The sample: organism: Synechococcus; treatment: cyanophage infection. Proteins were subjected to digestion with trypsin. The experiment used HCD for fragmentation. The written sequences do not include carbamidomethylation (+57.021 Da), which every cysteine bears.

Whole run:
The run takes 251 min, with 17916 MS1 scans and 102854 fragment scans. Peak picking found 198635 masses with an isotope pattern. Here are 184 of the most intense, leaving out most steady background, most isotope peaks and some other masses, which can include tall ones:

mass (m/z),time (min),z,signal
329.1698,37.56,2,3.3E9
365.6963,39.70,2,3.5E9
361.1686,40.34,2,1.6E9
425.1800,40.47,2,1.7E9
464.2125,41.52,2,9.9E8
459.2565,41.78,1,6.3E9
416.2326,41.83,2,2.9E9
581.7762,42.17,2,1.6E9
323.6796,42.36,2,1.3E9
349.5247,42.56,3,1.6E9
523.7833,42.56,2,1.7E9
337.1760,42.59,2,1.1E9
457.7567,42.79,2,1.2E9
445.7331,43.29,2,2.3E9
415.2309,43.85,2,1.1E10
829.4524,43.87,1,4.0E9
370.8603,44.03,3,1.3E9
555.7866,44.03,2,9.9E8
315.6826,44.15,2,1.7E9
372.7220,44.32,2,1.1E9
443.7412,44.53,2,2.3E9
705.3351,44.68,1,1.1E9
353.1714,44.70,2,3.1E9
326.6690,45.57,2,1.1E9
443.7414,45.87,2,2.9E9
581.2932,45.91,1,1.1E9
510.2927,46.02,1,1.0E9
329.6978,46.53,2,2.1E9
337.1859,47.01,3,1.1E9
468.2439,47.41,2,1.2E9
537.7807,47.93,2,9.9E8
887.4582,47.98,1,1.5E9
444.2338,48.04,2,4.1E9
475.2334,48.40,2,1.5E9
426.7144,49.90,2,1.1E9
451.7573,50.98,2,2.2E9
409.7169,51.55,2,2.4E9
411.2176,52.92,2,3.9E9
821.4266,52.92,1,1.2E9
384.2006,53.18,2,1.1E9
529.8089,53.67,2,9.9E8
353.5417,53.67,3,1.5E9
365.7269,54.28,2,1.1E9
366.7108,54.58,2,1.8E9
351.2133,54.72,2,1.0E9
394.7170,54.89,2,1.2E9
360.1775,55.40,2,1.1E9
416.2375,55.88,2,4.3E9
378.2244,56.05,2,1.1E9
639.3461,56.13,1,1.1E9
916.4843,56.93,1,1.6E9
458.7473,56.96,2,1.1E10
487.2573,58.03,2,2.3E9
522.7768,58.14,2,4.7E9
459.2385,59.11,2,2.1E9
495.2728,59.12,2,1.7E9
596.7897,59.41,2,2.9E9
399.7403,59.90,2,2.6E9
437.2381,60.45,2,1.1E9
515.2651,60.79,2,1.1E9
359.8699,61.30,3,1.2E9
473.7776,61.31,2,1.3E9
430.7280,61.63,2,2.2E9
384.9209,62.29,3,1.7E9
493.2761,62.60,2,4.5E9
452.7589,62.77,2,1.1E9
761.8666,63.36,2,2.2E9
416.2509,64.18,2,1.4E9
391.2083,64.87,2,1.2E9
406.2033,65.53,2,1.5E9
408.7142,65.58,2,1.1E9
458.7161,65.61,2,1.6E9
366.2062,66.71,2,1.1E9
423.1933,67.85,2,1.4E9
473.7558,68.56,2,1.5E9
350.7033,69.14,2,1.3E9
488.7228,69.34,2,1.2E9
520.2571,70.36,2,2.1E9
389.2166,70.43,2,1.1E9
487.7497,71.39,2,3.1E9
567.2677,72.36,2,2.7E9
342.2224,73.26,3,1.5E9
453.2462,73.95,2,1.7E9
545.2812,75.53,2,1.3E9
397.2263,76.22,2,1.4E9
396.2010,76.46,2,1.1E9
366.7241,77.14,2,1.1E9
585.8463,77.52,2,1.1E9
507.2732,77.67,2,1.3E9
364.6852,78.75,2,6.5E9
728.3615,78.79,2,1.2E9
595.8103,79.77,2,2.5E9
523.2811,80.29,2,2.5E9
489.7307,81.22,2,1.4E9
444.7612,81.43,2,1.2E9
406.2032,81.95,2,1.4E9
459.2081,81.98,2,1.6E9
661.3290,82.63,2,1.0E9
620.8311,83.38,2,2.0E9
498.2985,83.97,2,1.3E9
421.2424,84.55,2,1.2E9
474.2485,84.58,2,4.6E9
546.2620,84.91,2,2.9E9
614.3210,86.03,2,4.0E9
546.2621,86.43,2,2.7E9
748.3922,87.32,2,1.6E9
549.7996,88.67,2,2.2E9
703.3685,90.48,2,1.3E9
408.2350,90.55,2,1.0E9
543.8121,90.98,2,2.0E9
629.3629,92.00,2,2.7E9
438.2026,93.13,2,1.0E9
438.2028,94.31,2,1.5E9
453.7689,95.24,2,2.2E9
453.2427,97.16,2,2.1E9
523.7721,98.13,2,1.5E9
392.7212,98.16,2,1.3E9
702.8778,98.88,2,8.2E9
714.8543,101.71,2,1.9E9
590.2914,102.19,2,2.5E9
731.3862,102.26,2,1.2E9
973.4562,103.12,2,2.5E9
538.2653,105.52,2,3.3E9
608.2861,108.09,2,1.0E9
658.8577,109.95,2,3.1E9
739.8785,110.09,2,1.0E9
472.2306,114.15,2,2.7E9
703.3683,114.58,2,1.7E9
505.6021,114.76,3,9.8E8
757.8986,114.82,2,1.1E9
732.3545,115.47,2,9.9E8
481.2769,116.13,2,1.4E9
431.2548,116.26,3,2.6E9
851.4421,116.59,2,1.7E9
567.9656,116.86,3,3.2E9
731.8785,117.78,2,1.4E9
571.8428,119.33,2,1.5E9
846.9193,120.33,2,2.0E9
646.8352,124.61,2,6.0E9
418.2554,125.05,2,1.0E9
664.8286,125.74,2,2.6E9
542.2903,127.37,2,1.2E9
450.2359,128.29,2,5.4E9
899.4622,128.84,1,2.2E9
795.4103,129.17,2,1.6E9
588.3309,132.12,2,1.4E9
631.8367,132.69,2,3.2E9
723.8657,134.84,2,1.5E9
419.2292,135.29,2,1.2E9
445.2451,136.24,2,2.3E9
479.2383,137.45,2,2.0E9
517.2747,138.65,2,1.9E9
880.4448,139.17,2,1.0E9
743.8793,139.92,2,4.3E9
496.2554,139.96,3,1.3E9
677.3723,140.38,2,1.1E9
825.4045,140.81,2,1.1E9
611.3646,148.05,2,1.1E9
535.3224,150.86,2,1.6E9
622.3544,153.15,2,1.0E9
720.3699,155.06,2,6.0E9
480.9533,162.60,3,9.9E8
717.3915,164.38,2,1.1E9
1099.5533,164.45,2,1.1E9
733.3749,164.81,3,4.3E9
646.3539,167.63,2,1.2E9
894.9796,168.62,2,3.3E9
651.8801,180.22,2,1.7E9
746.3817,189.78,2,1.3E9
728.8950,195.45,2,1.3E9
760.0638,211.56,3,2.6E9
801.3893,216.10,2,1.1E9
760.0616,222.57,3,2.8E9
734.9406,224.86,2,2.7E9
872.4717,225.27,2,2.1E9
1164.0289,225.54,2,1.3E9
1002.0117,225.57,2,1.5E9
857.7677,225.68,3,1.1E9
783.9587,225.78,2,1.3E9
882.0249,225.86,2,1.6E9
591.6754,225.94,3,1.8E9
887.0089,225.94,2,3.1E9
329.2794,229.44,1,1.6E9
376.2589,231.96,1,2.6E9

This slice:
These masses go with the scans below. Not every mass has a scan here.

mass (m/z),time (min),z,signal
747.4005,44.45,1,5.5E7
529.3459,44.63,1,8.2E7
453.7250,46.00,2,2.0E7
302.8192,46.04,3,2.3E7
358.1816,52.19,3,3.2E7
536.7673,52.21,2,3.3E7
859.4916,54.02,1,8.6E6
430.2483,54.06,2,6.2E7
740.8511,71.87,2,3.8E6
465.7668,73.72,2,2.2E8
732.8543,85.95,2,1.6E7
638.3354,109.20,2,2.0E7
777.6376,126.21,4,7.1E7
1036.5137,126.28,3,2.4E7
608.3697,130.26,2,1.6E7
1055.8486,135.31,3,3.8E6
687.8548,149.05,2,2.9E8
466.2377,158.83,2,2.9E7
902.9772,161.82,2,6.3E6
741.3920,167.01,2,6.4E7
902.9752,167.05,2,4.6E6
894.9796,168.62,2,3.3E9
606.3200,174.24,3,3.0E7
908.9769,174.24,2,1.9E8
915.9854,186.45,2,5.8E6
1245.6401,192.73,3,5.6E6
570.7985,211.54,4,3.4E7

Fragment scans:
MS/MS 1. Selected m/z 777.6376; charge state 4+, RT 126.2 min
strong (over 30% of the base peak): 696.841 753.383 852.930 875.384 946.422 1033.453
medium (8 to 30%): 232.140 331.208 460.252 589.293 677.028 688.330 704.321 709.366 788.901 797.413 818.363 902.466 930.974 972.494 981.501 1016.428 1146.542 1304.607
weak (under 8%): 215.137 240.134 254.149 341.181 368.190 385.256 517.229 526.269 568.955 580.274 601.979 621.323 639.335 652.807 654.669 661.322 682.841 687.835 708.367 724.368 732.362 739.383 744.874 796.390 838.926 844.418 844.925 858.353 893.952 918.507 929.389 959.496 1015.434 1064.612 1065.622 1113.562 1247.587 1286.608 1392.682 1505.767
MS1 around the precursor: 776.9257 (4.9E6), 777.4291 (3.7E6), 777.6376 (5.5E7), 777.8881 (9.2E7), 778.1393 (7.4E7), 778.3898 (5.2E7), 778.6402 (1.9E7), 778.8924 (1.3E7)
Proposed sequence: IEEHAKPISDSNAIAQVGTISAGNDEEVGR (secure)
Peak labels: y10 (1033.45), y8 (875.38), b16^2+ (852.93), b13^2+ (696.84), y9 (946.42), b14^2+ (753.38), b15^2+ (788.90), b19-H2O^2+ (972.49), y7 (818.36), b17^2+ (902.47), y5 (589.29), y2 (232.14), b18^2+ (930.97), b19^2+ (981.50), y13 (1304.61), y11 (1146.54), y6 (704.32), y10-NH3 (1016.43), b13-NH3^2+ (688.33), y4 (460.25), y3 (331.21), y8-NH3 (858.35), b12^2+ (661.32), b15^3+ (526.27), b6 (708.37), b5 (580.27), b14 (1505.77), b19^3+ (654.67), b17^3+ (601.98), b14-NH3^2+ (744.87), y13-H2O (1286.61), y12 (1247.59), b13 (1392.68), y13^2+ (652.81), b16-NH3^2+ M+1 (844.93), b8 (918.51), y10-H2O (1015.43), b13-H2O^2+ (687.84), b16^3+ (568.96), y10^2+ (517.23), y9-NH3 (929.39), b16-NH3^2+ (844.42), y18^2+ (893.95), a2 (215.14)

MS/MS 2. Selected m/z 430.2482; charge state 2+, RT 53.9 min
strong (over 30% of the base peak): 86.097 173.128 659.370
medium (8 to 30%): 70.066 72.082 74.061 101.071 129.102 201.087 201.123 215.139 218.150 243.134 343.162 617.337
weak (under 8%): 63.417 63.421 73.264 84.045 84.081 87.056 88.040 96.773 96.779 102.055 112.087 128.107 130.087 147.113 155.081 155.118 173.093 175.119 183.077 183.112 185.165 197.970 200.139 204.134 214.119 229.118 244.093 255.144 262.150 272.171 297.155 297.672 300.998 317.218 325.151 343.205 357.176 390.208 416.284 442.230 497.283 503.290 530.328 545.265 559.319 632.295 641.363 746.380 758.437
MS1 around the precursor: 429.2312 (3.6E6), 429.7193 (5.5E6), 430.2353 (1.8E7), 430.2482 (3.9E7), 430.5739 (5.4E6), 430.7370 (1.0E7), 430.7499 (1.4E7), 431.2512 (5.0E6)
Proposed sequence: TVENVVAK (secure)
Peak labels: a2 (173.13), y6 (659.37), b2 (201.12), imm V (72.08), a1 (74.06), y2 (218.15), int(VEN) (343.16), y1-H2O (129.10), y3 (317.22), imm E-H2O (84.05), imm K-NH3 (84.08), y1 (147.11), imm E (102.06), int(EN) (244.09), y6-H2O (641.36), y5 (530.33), int(VENV) (442.23), int(VE) (229.12), int(VEN-H2O) (325.15), y2-H2O (200.14), b2-H2O (183.11), y1-NH3 (130.09), imm N (87.06), int(NV) (214.12), y4 (416.28), y7 (758.44)

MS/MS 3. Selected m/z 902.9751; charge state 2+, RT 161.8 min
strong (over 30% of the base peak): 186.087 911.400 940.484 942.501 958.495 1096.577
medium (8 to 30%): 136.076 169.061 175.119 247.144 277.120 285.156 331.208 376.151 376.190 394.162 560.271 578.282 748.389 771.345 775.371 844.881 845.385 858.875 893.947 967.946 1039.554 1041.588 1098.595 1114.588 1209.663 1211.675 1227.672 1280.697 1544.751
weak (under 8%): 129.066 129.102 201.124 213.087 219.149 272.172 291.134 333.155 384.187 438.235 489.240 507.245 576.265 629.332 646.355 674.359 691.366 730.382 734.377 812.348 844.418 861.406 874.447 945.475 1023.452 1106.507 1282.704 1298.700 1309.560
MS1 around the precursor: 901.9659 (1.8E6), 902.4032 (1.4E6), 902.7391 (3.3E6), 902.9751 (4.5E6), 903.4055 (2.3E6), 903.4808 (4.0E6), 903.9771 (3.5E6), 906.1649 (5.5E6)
Proposed sequence: not identified

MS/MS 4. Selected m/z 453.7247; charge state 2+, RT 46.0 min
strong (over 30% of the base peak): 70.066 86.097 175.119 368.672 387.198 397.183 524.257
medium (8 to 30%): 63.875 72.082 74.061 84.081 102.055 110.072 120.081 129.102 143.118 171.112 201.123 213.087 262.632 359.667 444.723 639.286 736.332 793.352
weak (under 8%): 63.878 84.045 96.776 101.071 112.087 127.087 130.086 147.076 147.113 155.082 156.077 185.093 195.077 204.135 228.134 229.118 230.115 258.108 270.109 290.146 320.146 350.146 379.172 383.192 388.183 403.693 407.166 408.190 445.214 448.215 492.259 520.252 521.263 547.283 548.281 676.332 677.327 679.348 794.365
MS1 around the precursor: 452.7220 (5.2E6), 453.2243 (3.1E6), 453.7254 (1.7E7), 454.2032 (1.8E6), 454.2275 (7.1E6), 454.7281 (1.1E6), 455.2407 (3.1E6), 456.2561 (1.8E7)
Proposed sequence: LGPDHPDR (secure)
Peak labels: y7^2+ (397.18), y6^2+ (368.67), imm L/I (86.10), y3 (387.20), y1 (175.12), y4 (524.26), imm P (70.07), y4^2+ (262.63), imm H (110.07), y6-H2O^2+ (359.67), y6 (736.33), int(PD) (213.09), y5 (639.29), b2 (171.11), a2 (143.12), y7 (793.35), prec-H2O^2+ (444.72), int(GP-CO) (127.09), int(GPD) (270.11), int(GPDH) (407.17), int(PDH) (350.15), b5 (520.25), y5^2+ (320.15), a5 (492.26), prec-NH3^2+ (445.21), b4 (383.19), imm R-NH3 (112.09), y2 (290.15), int(GP) (155.08), int(PD-CO) (185.09)

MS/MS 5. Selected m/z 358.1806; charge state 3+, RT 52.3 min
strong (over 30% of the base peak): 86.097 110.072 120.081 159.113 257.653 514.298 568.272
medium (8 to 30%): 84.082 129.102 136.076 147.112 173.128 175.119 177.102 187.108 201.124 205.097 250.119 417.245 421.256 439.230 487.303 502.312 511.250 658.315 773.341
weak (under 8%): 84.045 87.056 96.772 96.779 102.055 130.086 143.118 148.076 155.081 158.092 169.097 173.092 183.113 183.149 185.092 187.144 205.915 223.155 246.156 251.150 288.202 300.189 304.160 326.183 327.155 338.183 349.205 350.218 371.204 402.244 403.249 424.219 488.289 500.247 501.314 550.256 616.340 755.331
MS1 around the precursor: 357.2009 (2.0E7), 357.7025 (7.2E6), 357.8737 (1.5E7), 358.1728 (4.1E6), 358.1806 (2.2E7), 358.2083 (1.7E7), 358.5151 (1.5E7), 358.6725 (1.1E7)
Proposed sequence: LSVDSAESHK (probable)
Peak labels: imm L/I (86.10), imm H (110.07), y7 (773.34), y1 (147.11), y1-H2O (129.10), b2 (201.12), y6 (658.32), imm K-NH3 (84.08), y3-H2O^2+ (177.10), a2 (173.13), y1-NH3 (130.09), imm E (102.06), y7-H2O (755.33), y4 (500.25), imm E-H2O (84.05), b2-H2O (183.11), y3 (371.20), b3 (300.19)

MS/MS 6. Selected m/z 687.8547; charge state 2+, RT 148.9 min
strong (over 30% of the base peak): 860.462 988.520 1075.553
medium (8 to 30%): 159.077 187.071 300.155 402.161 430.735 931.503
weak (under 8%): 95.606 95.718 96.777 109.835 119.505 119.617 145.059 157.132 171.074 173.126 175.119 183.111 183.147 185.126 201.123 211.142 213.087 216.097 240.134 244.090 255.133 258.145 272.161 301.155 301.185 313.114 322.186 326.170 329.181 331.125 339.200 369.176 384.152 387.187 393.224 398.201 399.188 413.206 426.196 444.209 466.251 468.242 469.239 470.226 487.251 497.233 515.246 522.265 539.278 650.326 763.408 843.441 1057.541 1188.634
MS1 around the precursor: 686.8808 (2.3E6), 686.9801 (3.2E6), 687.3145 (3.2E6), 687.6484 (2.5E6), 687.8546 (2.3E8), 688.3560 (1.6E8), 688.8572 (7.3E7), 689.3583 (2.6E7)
Proposed sequence: no confident match

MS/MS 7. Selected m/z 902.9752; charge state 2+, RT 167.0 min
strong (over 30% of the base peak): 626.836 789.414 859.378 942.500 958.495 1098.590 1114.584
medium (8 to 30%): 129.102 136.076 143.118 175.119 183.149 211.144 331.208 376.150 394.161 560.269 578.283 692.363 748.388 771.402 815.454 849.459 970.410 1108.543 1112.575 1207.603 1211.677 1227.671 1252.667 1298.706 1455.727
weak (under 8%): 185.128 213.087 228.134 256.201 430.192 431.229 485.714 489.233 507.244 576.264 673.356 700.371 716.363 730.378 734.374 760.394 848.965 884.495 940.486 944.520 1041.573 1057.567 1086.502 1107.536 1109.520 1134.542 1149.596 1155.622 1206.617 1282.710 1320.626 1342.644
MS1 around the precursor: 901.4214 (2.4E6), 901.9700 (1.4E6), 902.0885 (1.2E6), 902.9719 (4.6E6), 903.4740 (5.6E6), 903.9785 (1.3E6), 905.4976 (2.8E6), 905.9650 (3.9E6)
Proposed sequence: unknown

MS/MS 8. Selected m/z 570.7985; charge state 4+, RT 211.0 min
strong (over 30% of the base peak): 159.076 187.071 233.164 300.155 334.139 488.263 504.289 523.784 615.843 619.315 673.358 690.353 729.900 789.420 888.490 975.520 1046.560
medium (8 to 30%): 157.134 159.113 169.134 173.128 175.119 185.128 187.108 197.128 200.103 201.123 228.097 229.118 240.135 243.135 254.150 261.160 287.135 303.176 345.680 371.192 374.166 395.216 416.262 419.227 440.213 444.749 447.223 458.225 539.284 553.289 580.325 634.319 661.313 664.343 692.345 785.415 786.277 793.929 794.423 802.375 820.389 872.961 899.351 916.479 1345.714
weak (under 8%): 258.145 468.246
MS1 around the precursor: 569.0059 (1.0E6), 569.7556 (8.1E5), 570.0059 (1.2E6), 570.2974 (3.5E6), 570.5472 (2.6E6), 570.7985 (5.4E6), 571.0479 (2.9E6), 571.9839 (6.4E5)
Proposed sequence: GEYLSGSQLDALSATVAE[Methyl]GNKR (outside chance); or GEYLSGSQLDALSATVAEGNK[Methyl]R (outside chance); or GEYLSGSQLDALSAVTAE[Methyl]GNKR (outside chance)
Peak labels (first sequence): y13^2+ (673.36), b2 (187.07), a2 (159.08), y10^2+ (523.78), int(LDA) (300.16), y14^2+ (729.90), y10 (1046.56), y12^2+ (615.84), y8 (888.49), y11^2+ (580.33), y1 (175.12), int(VAE[Methyl]G) (371.19), y15-NH3^2+ (785.42), y8^2+ (444.75), y15^2+ (793.93), int(LSG-H2O) (240.14), y13 (1345.71), int(LSG) (258.15)

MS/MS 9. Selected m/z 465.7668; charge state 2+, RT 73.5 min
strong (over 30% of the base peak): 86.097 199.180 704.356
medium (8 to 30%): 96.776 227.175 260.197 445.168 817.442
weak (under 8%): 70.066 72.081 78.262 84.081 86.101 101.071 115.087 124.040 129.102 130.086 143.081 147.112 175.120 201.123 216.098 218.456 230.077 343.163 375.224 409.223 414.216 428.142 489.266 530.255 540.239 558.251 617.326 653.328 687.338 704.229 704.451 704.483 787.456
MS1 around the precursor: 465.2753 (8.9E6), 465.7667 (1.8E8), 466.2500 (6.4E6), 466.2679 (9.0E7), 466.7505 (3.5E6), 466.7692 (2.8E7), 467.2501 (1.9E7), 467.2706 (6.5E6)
Proposed sequence: LLSQNDIK (secure)
Peak labels: imm L/I (86.10), a2 (199.18), y6 (704.36), b2 (227.18), y2 (260.20), int(SQND) (445.17), y7 (817.44), y1 (147.11), int(SQ) (216.10), y1-H2O (129.10), y4 (489.27), y1-NH3 (130.09), y5 (617.33), y3 (375.22), int(LS) (201.12), imm K-NH3 (84.08), int(ND) (230.08), int(NDI) (343.16), imm Q (101.07), y7^2+ (409.22), b6-H2O (653.33)

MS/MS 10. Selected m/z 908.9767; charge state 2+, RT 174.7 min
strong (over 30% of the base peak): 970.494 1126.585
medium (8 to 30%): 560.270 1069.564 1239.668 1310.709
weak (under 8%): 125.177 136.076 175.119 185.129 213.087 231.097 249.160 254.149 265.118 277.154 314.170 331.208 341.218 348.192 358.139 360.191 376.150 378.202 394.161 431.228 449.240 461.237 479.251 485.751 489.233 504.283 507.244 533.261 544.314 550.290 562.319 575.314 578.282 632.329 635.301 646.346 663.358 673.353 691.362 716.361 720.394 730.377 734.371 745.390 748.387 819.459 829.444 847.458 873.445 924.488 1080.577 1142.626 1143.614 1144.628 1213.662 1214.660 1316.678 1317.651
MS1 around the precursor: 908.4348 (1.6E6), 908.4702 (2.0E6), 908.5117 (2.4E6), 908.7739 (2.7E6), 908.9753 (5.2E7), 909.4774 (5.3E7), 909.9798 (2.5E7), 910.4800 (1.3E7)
Proposed sequence: ETYLALGVPGAS[Formyl]VAEGVR (probable)
Peak labels: y10 (970.49), y12 (1126.59), y13 (1239.67), y14 (1310.71), b5-H2O (560.27), y11 (1069.56), b3-H2O (376.15), b3 (394.16), b7 (748.39), b5 (578.28), imm Y (136.08), b4-H2O (489.23), b7-H2O (730.38), y3 (331.21), b4 (507.24), b6-H2O (673.35), int(YLA) (348.19), b8-H2O (829.44), b8 (847.46), int(TYLA) (449.24), b2-H2O (213.09), int(TYL) (378.20), a5 (550.29), int(TY) (265.12), b6 (691.36), int(LA) (185.13), y1 (175.12), int(YL) (277.15), a7 (720.39), int(ALGV) (341.22), a4 (479.25), y9 (873.45), b2 (231.10), y10^2+ (485.75), a8 (819.46), int(TYL-H2O) (360.19), int(GVP) (254.15), int(YL-CO) (249.16), y7 (745.39)

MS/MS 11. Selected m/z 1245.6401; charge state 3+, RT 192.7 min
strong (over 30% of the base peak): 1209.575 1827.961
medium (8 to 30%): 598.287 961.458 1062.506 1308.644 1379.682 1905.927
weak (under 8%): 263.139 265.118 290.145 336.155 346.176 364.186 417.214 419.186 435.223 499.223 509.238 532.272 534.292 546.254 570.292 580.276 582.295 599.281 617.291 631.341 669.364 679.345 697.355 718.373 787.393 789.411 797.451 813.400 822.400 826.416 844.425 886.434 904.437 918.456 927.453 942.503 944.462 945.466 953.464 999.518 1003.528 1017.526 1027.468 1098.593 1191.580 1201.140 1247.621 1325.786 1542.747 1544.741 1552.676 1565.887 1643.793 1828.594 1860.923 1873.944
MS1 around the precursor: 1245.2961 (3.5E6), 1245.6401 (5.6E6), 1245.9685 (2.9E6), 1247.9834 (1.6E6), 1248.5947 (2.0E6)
Proposed sequence: no peptide assigned

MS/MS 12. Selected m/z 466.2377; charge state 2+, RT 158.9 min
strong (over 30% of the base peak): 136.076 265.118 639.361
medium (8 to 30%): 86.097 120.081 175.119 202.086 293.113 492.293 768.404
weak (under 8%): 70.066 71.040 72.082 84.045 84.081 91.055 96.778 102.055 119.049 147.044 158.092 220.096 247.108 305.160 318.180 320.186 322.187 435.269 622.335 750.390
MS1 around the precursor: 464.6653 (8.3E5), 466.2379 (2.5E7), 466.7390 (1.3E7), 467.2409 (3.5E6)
Proposed sequence: YEFGIFR (secure)
Peak labels: imm Y (136.08), y5 (639.36), a2 (265.12), b2 (293.11), y4 (492.29), imm L/I (86.10), imm F (120.08), y6 (768.40), y1 (175.12), y2 (322.19), y2-NH3 (305.16), imm E (102.06), y5-NH3 (622.34), y3 (435.27), y6-H2O (750.39), imm E-H2O (84.05), y1-NH3 (158.09), int(FGI) (318.18), y5^2+ (320.19)

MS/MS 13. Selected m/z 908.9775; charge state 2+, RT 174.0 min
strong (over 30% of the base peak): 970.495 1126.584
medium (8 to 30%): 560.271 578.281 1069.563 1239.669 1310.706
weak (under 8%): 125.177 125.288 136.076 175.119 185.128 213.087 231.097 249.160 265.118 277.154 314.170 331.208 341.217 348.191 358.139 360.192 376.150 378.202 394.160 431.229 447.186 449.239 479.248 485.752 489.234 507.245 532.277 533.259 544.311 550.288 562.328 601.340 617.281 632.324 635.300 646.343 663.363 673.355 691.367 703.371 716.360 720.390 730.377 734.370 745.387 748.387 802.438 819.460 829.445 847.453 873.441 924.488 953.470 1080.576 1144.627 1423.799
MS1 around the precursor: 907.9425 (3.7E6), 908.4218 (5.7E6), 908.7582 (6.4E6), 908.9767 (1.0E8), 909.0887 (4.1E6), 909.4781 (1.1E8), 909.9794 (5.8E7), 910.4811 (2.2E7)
The same precursor as scan 10. Shared peaks include scan 10's y7, y9, y10, y10^2+, y11, y12, y13 and y14.
Proposed sequence: ETYLALGVPGAS[Formyl]VAEGVR (probable)
Peak labels: y10 (970.50), y12 (1126.58), y13 (1239.67), y14 (1310.71), b5-H2O (560.27), b5 (578.28), y11 (1069.56), b3-H2O (376.15), b3 (394.16), b7 (748.39), b7-H2O (730.38), b4-H2O (489.23), imm Y (136.08), b4 (507.25), y3 (331.21), b8-H2O (829.45), b6-H2O (673.36), b8 (847.45), int(YLA) (348.19), a5 (550.29), int(TYLA) (449.24), b6 (691.37), b2-H2O (213.09), y9 (873.44), int(TYL) (378.20), int(YL) (277.15), y1 (175.12), a7 (720.39), int(TY) (265.12), a4 (479.25), y10-NH3 (953.47), int(LA) (185.13), b2 (231.10), y10^2+ (485.75), y15 (1423.80), int(ALGV) (341.22), y7 (745.39), int(YL-CO) (249.16), a8 (819.46), int(TYL-H2O) (360.19)

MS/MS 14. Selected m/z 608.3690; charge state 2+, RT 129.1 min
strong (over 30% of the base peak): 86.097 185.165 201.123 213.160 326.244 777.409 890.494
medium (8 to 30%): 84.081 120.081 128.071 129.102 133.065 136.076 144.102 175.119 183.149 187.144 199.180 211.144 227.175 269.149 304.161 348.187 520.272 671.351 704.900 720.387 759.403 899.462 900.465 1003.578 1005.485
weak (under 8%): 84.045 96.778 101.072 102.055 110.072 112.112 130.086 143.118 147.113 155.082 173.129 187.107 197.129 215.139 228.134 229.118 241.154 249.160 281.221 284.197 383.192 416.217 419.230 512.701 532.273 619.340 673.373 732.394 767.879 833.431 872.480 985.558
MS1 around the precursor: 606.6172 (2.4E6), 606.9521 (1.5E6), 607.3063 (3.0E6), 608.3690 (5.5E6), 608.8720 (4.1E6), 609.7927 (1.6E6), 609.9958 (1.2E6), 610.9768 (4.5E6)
Proposed sequence: LVILGTVTANSK (secure)
Peak labels: imm L/I (86.10), b2 (213.16), y8 (777.41), a2 (185.17), y9 (890.49), int(TV) (201.12), b3 (326.24), y10 (1003.58), int(IL-CO) (199.18), int(IL) (227.18), y5 (520.27), y1-H2O (129.10), y8-H2O (759.40), y7 (720.39), y3 (348.19), imm K-NH3 (84.08), y1-NH3 (130.09), y6 (619.34), y1 (147.11), int(TV-CO) (173.13), int(ILG) (284.20), y9-H2O (872.48), y10-H2O (985.56)

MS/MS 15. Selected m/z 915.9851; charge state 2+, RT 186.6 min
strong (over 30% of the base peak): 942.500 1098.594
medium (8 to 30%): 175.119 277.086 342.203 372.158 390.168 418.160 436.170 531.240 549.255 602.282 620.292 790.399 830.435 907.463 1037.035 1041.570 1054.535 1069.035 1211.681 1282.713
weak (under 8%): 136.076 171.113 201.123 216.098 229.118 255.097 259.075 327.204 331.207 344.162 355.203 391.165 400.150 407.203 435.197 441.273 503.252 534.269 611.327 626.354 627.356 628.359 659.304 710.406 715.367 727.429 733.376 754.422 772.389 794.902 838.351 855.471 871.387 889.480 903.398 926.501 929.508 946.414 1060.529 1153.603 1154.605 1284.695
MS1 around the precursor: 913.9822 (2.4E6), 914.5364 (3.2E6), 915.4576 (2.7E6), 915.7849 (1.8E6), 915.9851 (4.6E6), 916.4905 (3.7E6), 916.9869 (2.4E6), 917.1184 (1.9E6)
Proposed sequence: [Acetyl]-ETYLALGVPGASVAEGVR (uncertain)
Peak labels: y10 (942.50), y12 (1098.59), b5 (620.29), b3 (436.17), b4 (549.26), y13 (1211.68), b7 (790.40), b3-H2O (418.16), prec-NH3^2+ (907.46), y14 (1282.71), b5-H2O (602.28), y11 (1041.57), y1 (175.12), b4-H2O (531.24), imm Y (136.08), b6 (733.38), b2-H2O (255.10), b7-H2O (772.39), y3 (331.21), int(LG) (171.11), b6-H2O (715.37), int(GAS) (216.10)

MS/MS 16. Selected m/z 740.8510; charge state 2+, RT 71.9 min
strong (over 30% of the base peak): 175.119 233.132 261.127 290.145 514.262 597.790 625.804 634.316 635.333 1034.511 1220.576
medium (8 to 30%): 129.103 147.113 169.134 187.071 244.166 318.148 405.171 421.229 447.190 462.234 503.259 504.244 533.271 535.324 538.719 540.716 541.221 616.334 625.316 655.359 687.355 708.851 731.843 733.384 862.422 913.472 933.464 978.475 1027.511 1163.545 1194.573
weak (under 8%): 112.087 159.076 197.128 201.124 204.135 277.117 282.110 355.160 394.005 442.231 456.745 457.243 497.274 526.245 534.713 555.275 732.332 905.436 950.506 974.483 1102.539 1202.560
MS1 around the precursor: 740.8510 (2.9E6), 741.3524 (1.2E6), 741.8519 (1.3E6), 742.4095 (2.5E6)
Proposed sequence: no peptide assigned

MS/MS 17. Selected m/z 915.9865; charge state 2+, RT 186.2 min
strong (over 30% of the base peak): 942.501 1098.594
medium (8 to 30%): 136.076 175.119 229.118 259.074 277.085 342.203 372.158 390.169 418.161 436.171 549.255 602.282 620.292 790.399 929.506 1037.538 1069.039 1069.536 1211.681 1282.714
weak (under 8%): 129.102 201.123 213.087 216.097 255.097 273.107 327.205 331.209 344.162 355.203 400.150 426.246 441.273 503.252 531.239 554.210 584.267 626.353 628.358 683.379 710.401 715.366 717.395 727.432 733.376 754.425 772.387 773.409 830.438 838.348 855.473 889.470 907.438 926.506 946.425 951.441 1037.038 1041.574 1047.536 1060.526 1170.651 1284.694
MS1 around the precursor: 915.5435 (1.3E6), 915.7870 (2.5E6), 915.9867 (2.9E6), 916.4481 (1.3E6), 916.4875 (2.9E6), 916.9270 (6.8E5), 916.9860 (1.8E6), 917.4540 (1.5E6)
Proposed sequence: [Acetyl]-ETYLALGVPGASVAEGVR (probable)
Peak labels: y10 (942.50), y12 (1098.59), b5 (620.29), b3 (436.17), b4 (549.26), b7 (790.40), b3-H2O (418.16), y13 (1211.68), y14 (1282.71), y1 (175.12), b5-H2O (602.28), imm Y (136.08), b4-H2O (531.24), y11 (1041.57), b6 (733.38), b7-H2O (772.39), b2-H2O (255.10), b2 (273.11), y3 (331.21), b6-H2O (715.37), int(GAS) (216.10), b8 (889.47), y7 (717.40)

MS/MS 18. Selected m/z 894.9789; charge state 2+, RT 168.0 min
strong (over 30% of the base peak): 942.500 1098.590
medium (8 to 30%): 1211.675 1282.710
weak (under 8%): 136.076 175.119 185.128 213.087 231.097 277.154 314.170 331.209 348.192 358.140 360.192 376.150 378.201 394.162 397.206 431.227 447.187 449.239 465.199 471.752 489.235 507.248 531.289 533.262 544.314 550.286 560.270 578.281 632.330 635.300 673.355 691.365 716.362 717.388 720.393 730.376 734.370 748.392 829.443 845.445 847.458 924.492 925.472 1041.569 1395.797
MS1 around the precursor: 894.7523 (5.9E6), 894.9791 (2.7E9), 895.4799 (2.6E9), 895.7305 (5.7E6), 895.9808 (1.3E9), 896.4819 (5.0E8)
Against scan 10, the neutral mass is about 28.00 Da lighter. The peaks in common include that scan's b3, b4, b5, b6, b7, b8, y1 and y3. Shifted by that mass, divided by the ion's charge: that scan's y7 to 717.39, y9 to 845.45, y10 to 942.50, y10^2+ to 471.75, y11 to 1041.57.
Proposed sequence: ETYLALGVPGASVAEGVR (secure)
Peak labels: y10 (942.50), y12 (1098.59), y13 (1211.68), y14 (1282.71), b5-H2O (560.27), b3-H2O (376.15), y11 (1041.57), b5 (578.28), imm Y (136.08), b7 (748.39), b7-H2O (730.38), b3 (394.16), b4-H2O (489.24), int(TYLA) (449.24), b8 (847.46), b6-H2O (673.36), b8-H2O (829.44), b4 (507.25), b2-H2O (213.09), y3 (331.21), int(TYL) (378.20), int(YL) (277.15), y7 (717.39), y9 (845.45), b2 (231.10), int(YLA) (348.19), a5 (550.29), b6 (691.37), y10-NH3 (925.47), a7 (720.39), y1 (175.12), y10-H2O (924.49), y15 (1395.80), y5 (531.29), y10^2+ (471.75), int(TYL-H2O) (360.19), int(LA) (185.13)

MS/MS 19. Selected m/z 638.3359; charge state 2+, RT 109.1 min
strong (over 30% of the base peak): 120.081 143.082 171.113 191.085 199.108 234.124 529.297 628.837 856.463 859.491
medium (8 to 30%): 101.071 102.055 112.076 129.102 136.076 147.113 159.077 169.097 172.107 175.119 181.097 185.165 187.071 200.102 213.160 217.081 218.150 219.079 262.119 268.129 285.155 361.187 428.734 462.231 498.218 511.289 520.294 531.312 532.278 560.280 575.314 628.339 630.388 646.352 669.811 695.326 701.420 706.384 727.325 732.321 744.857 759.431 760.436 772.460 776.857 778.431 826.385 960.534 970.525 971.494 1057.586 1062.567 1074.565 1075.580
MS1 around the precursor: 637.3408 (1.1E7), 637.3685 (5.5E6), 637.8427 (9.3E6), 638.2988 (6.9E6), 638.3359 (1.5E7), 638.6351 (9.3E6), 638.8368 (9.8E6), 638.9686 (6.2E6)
Proposed sequence: SMPTSAAVDVVAK (secure)
Peak labels: y11^2+ (529.30), y9 (859.49), a2 (191.09), y10 (960.53), y11 (1057.59), y1-H2O (129.10), y7 (701.42), y8 (772.46), y6 (630.39), y1 (147.11), y5 (531.31), b2 (219.08), y11-H2O^2+ (520.29), y2 (218.15)

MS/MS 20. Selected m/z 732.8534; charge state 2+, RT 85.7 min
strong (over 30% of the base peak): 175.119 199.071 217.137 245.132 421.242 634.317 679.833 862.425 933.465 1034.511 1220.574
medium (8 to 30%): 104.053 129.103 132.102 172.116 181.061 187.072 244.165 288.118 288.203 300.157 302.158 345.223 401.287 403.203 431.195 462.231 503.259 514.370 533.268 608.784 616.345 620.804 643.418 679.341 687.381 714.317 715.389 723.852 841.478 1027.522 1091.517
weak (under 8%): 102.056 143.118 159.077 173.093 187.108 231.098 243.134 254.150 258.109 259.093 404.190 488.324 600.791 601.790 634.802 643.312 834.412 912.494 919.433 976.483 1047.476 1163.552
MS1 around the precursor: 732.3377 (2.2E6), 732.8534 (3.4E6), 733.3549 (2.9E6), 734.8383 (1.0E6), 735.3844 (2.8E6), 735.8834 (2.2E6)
Proposed sequence: no peptide assigned

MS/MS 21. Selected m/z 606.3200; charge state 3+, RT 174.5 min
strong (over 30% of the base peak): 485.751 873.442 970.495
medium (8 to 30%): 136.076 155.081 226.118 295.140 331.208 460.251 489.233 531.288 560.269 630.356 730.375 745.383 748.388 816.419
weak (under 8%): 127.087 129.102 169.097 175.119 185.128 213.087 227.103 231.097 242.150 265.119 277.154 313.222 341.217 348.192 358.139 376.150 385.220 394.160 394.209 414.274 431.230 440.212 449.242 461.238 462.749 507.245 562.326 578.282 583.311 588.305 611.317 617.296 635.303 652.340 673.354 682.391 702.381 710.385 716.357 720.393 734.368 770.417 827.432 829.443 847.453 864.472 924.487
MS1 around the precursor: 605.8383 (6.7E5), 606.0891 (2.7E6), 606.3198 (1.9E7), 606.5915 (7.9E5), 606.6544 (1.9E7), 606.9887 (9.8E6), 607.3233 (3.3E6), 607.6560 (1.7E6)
The same neutral mass as scan 10, at another charge and at about the same time. Recurring here: scan 10's b7, b8, y1, y3, y7, y9, y10 and y10^2+.
Proposed sequence: ETYLALGVPGAS[Formyl]VAEGVR (probable)
Peak labels: y10^2+ (485.75), y10 (970.50), y9 (873.44), y5 (531.29), y7 (745.38), y8 (816.42), int(PG) (155.08), y3 (331.21), imm Y (136.08), int(PGA) (226.12), b5-H2O (560.27), y4 (460.25), b4-H2O (489.23), b7-H2O (730.38), b7 (748.39), y6 (630.36), y1 (175.12), b3-H2O (376.15), b5 (578.28), b3 (394.16), int(PG-CO) (127.09), b2-H2O (213.09), int(ALG) (242.15), b8-H2O (829.44), int(YLA) (348.19), b6-H2O (673.35), b8 (847.45), int(TYLA) (449.24), int(LA) (185.13), int(PGAS[Formyl]V) (440.21), int(YL) (277.15), a7 (720.39), b2 (231.10), int(TY) (265.12), b4 (507.25), int(ALGV) (341.22)

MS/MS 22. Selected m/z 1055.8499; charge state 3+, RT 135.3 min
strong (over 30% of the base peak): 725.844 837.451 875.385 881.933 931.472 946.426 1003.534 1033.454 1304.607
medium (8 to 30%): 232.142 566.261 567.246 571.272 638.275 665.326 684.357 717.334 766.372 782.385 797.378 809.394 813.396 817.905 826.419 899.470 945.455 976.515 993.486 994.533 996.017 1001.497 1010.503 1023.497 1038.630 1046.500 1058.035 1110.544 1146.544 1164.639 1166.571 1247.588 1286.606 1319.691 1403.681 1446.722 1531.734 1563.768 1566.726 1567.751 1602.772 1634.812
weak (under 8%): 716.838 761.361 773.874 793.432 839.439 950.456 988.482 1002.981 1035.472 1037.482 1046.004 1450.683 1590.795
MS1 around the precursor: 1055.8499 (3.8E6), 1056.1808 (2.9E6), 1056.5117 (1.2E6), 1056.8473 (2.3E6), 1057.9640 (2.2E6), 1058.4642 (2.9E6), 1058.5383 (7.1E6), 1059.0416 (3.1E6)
Proposed sequence: unidentified

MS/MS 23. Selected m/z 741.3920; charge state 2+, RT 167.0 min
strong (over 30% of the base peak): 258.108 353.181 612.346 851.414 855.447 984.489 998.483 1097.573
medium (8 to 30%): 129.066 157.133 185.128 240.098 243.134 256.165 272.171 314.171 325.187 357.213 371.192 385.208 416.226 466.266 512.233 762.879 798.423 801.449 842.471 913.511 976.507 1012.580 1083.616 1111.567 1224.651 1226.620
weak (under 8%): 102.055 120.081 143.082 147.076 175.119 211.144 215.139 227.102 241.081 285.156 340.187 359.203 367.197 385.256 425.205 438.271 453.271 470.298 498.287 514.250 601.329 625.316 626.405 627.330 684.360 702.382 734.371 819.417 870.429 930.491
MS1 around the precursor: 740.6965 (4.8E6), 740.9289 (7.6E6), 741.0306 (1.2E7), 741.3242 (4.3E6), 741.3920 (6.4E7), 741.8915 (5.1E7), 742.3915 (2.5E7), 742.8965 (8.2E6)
Proposed sequence: unidentified

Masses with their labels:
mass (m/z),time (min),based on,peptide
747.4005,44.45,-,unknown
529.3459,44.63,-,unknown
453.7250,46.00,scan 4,LGPDHPDR
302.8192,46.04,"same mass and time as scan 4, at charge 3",LGPDHPDR
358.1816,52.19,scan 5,LSVDSAESHK
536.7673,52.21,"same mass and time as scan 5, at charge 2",LSVDSAESHK
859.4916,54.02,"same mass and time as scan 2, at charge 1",TVENVVAK
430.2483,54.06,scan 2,TVENVVAK
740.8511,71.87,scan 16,unknown
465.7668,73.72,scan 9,LLSQNDIK
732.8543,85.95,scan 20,unknown
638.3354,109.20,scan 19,SMPTSAAVDVVAK
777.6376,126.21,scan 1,IEEHAKPISDSNAIAQVGTISAGNDEEVGR
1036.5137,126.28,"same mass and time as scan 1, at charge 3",IEEHAKPISDSNAIAQVGTISAGNDEEVGR
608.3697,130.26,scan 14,LVILGTVTANSK
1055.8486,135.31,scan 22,unknown
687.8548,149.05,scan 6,unknown
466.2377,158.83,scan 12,YEFGIFR
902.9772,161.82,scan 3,unknown
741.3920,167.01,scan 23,unknown
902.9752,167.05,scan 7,unknown
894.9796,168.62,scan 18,ETYLALGVPGASVAEGVR
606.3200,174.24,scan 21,ETYLALGVPGAS[Formyl]VAEGVR
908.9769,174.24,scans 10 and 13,ETYLALGVPGAS[Formyl]VAEGVR
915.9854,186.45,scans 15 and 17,[Acetyl]-ETYLALGVPGASVAEGVR
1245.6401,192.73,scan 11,unknown
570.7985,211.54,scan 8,GEYLSGSQLDALSATVAE[Methyl]GNKR (only a guess)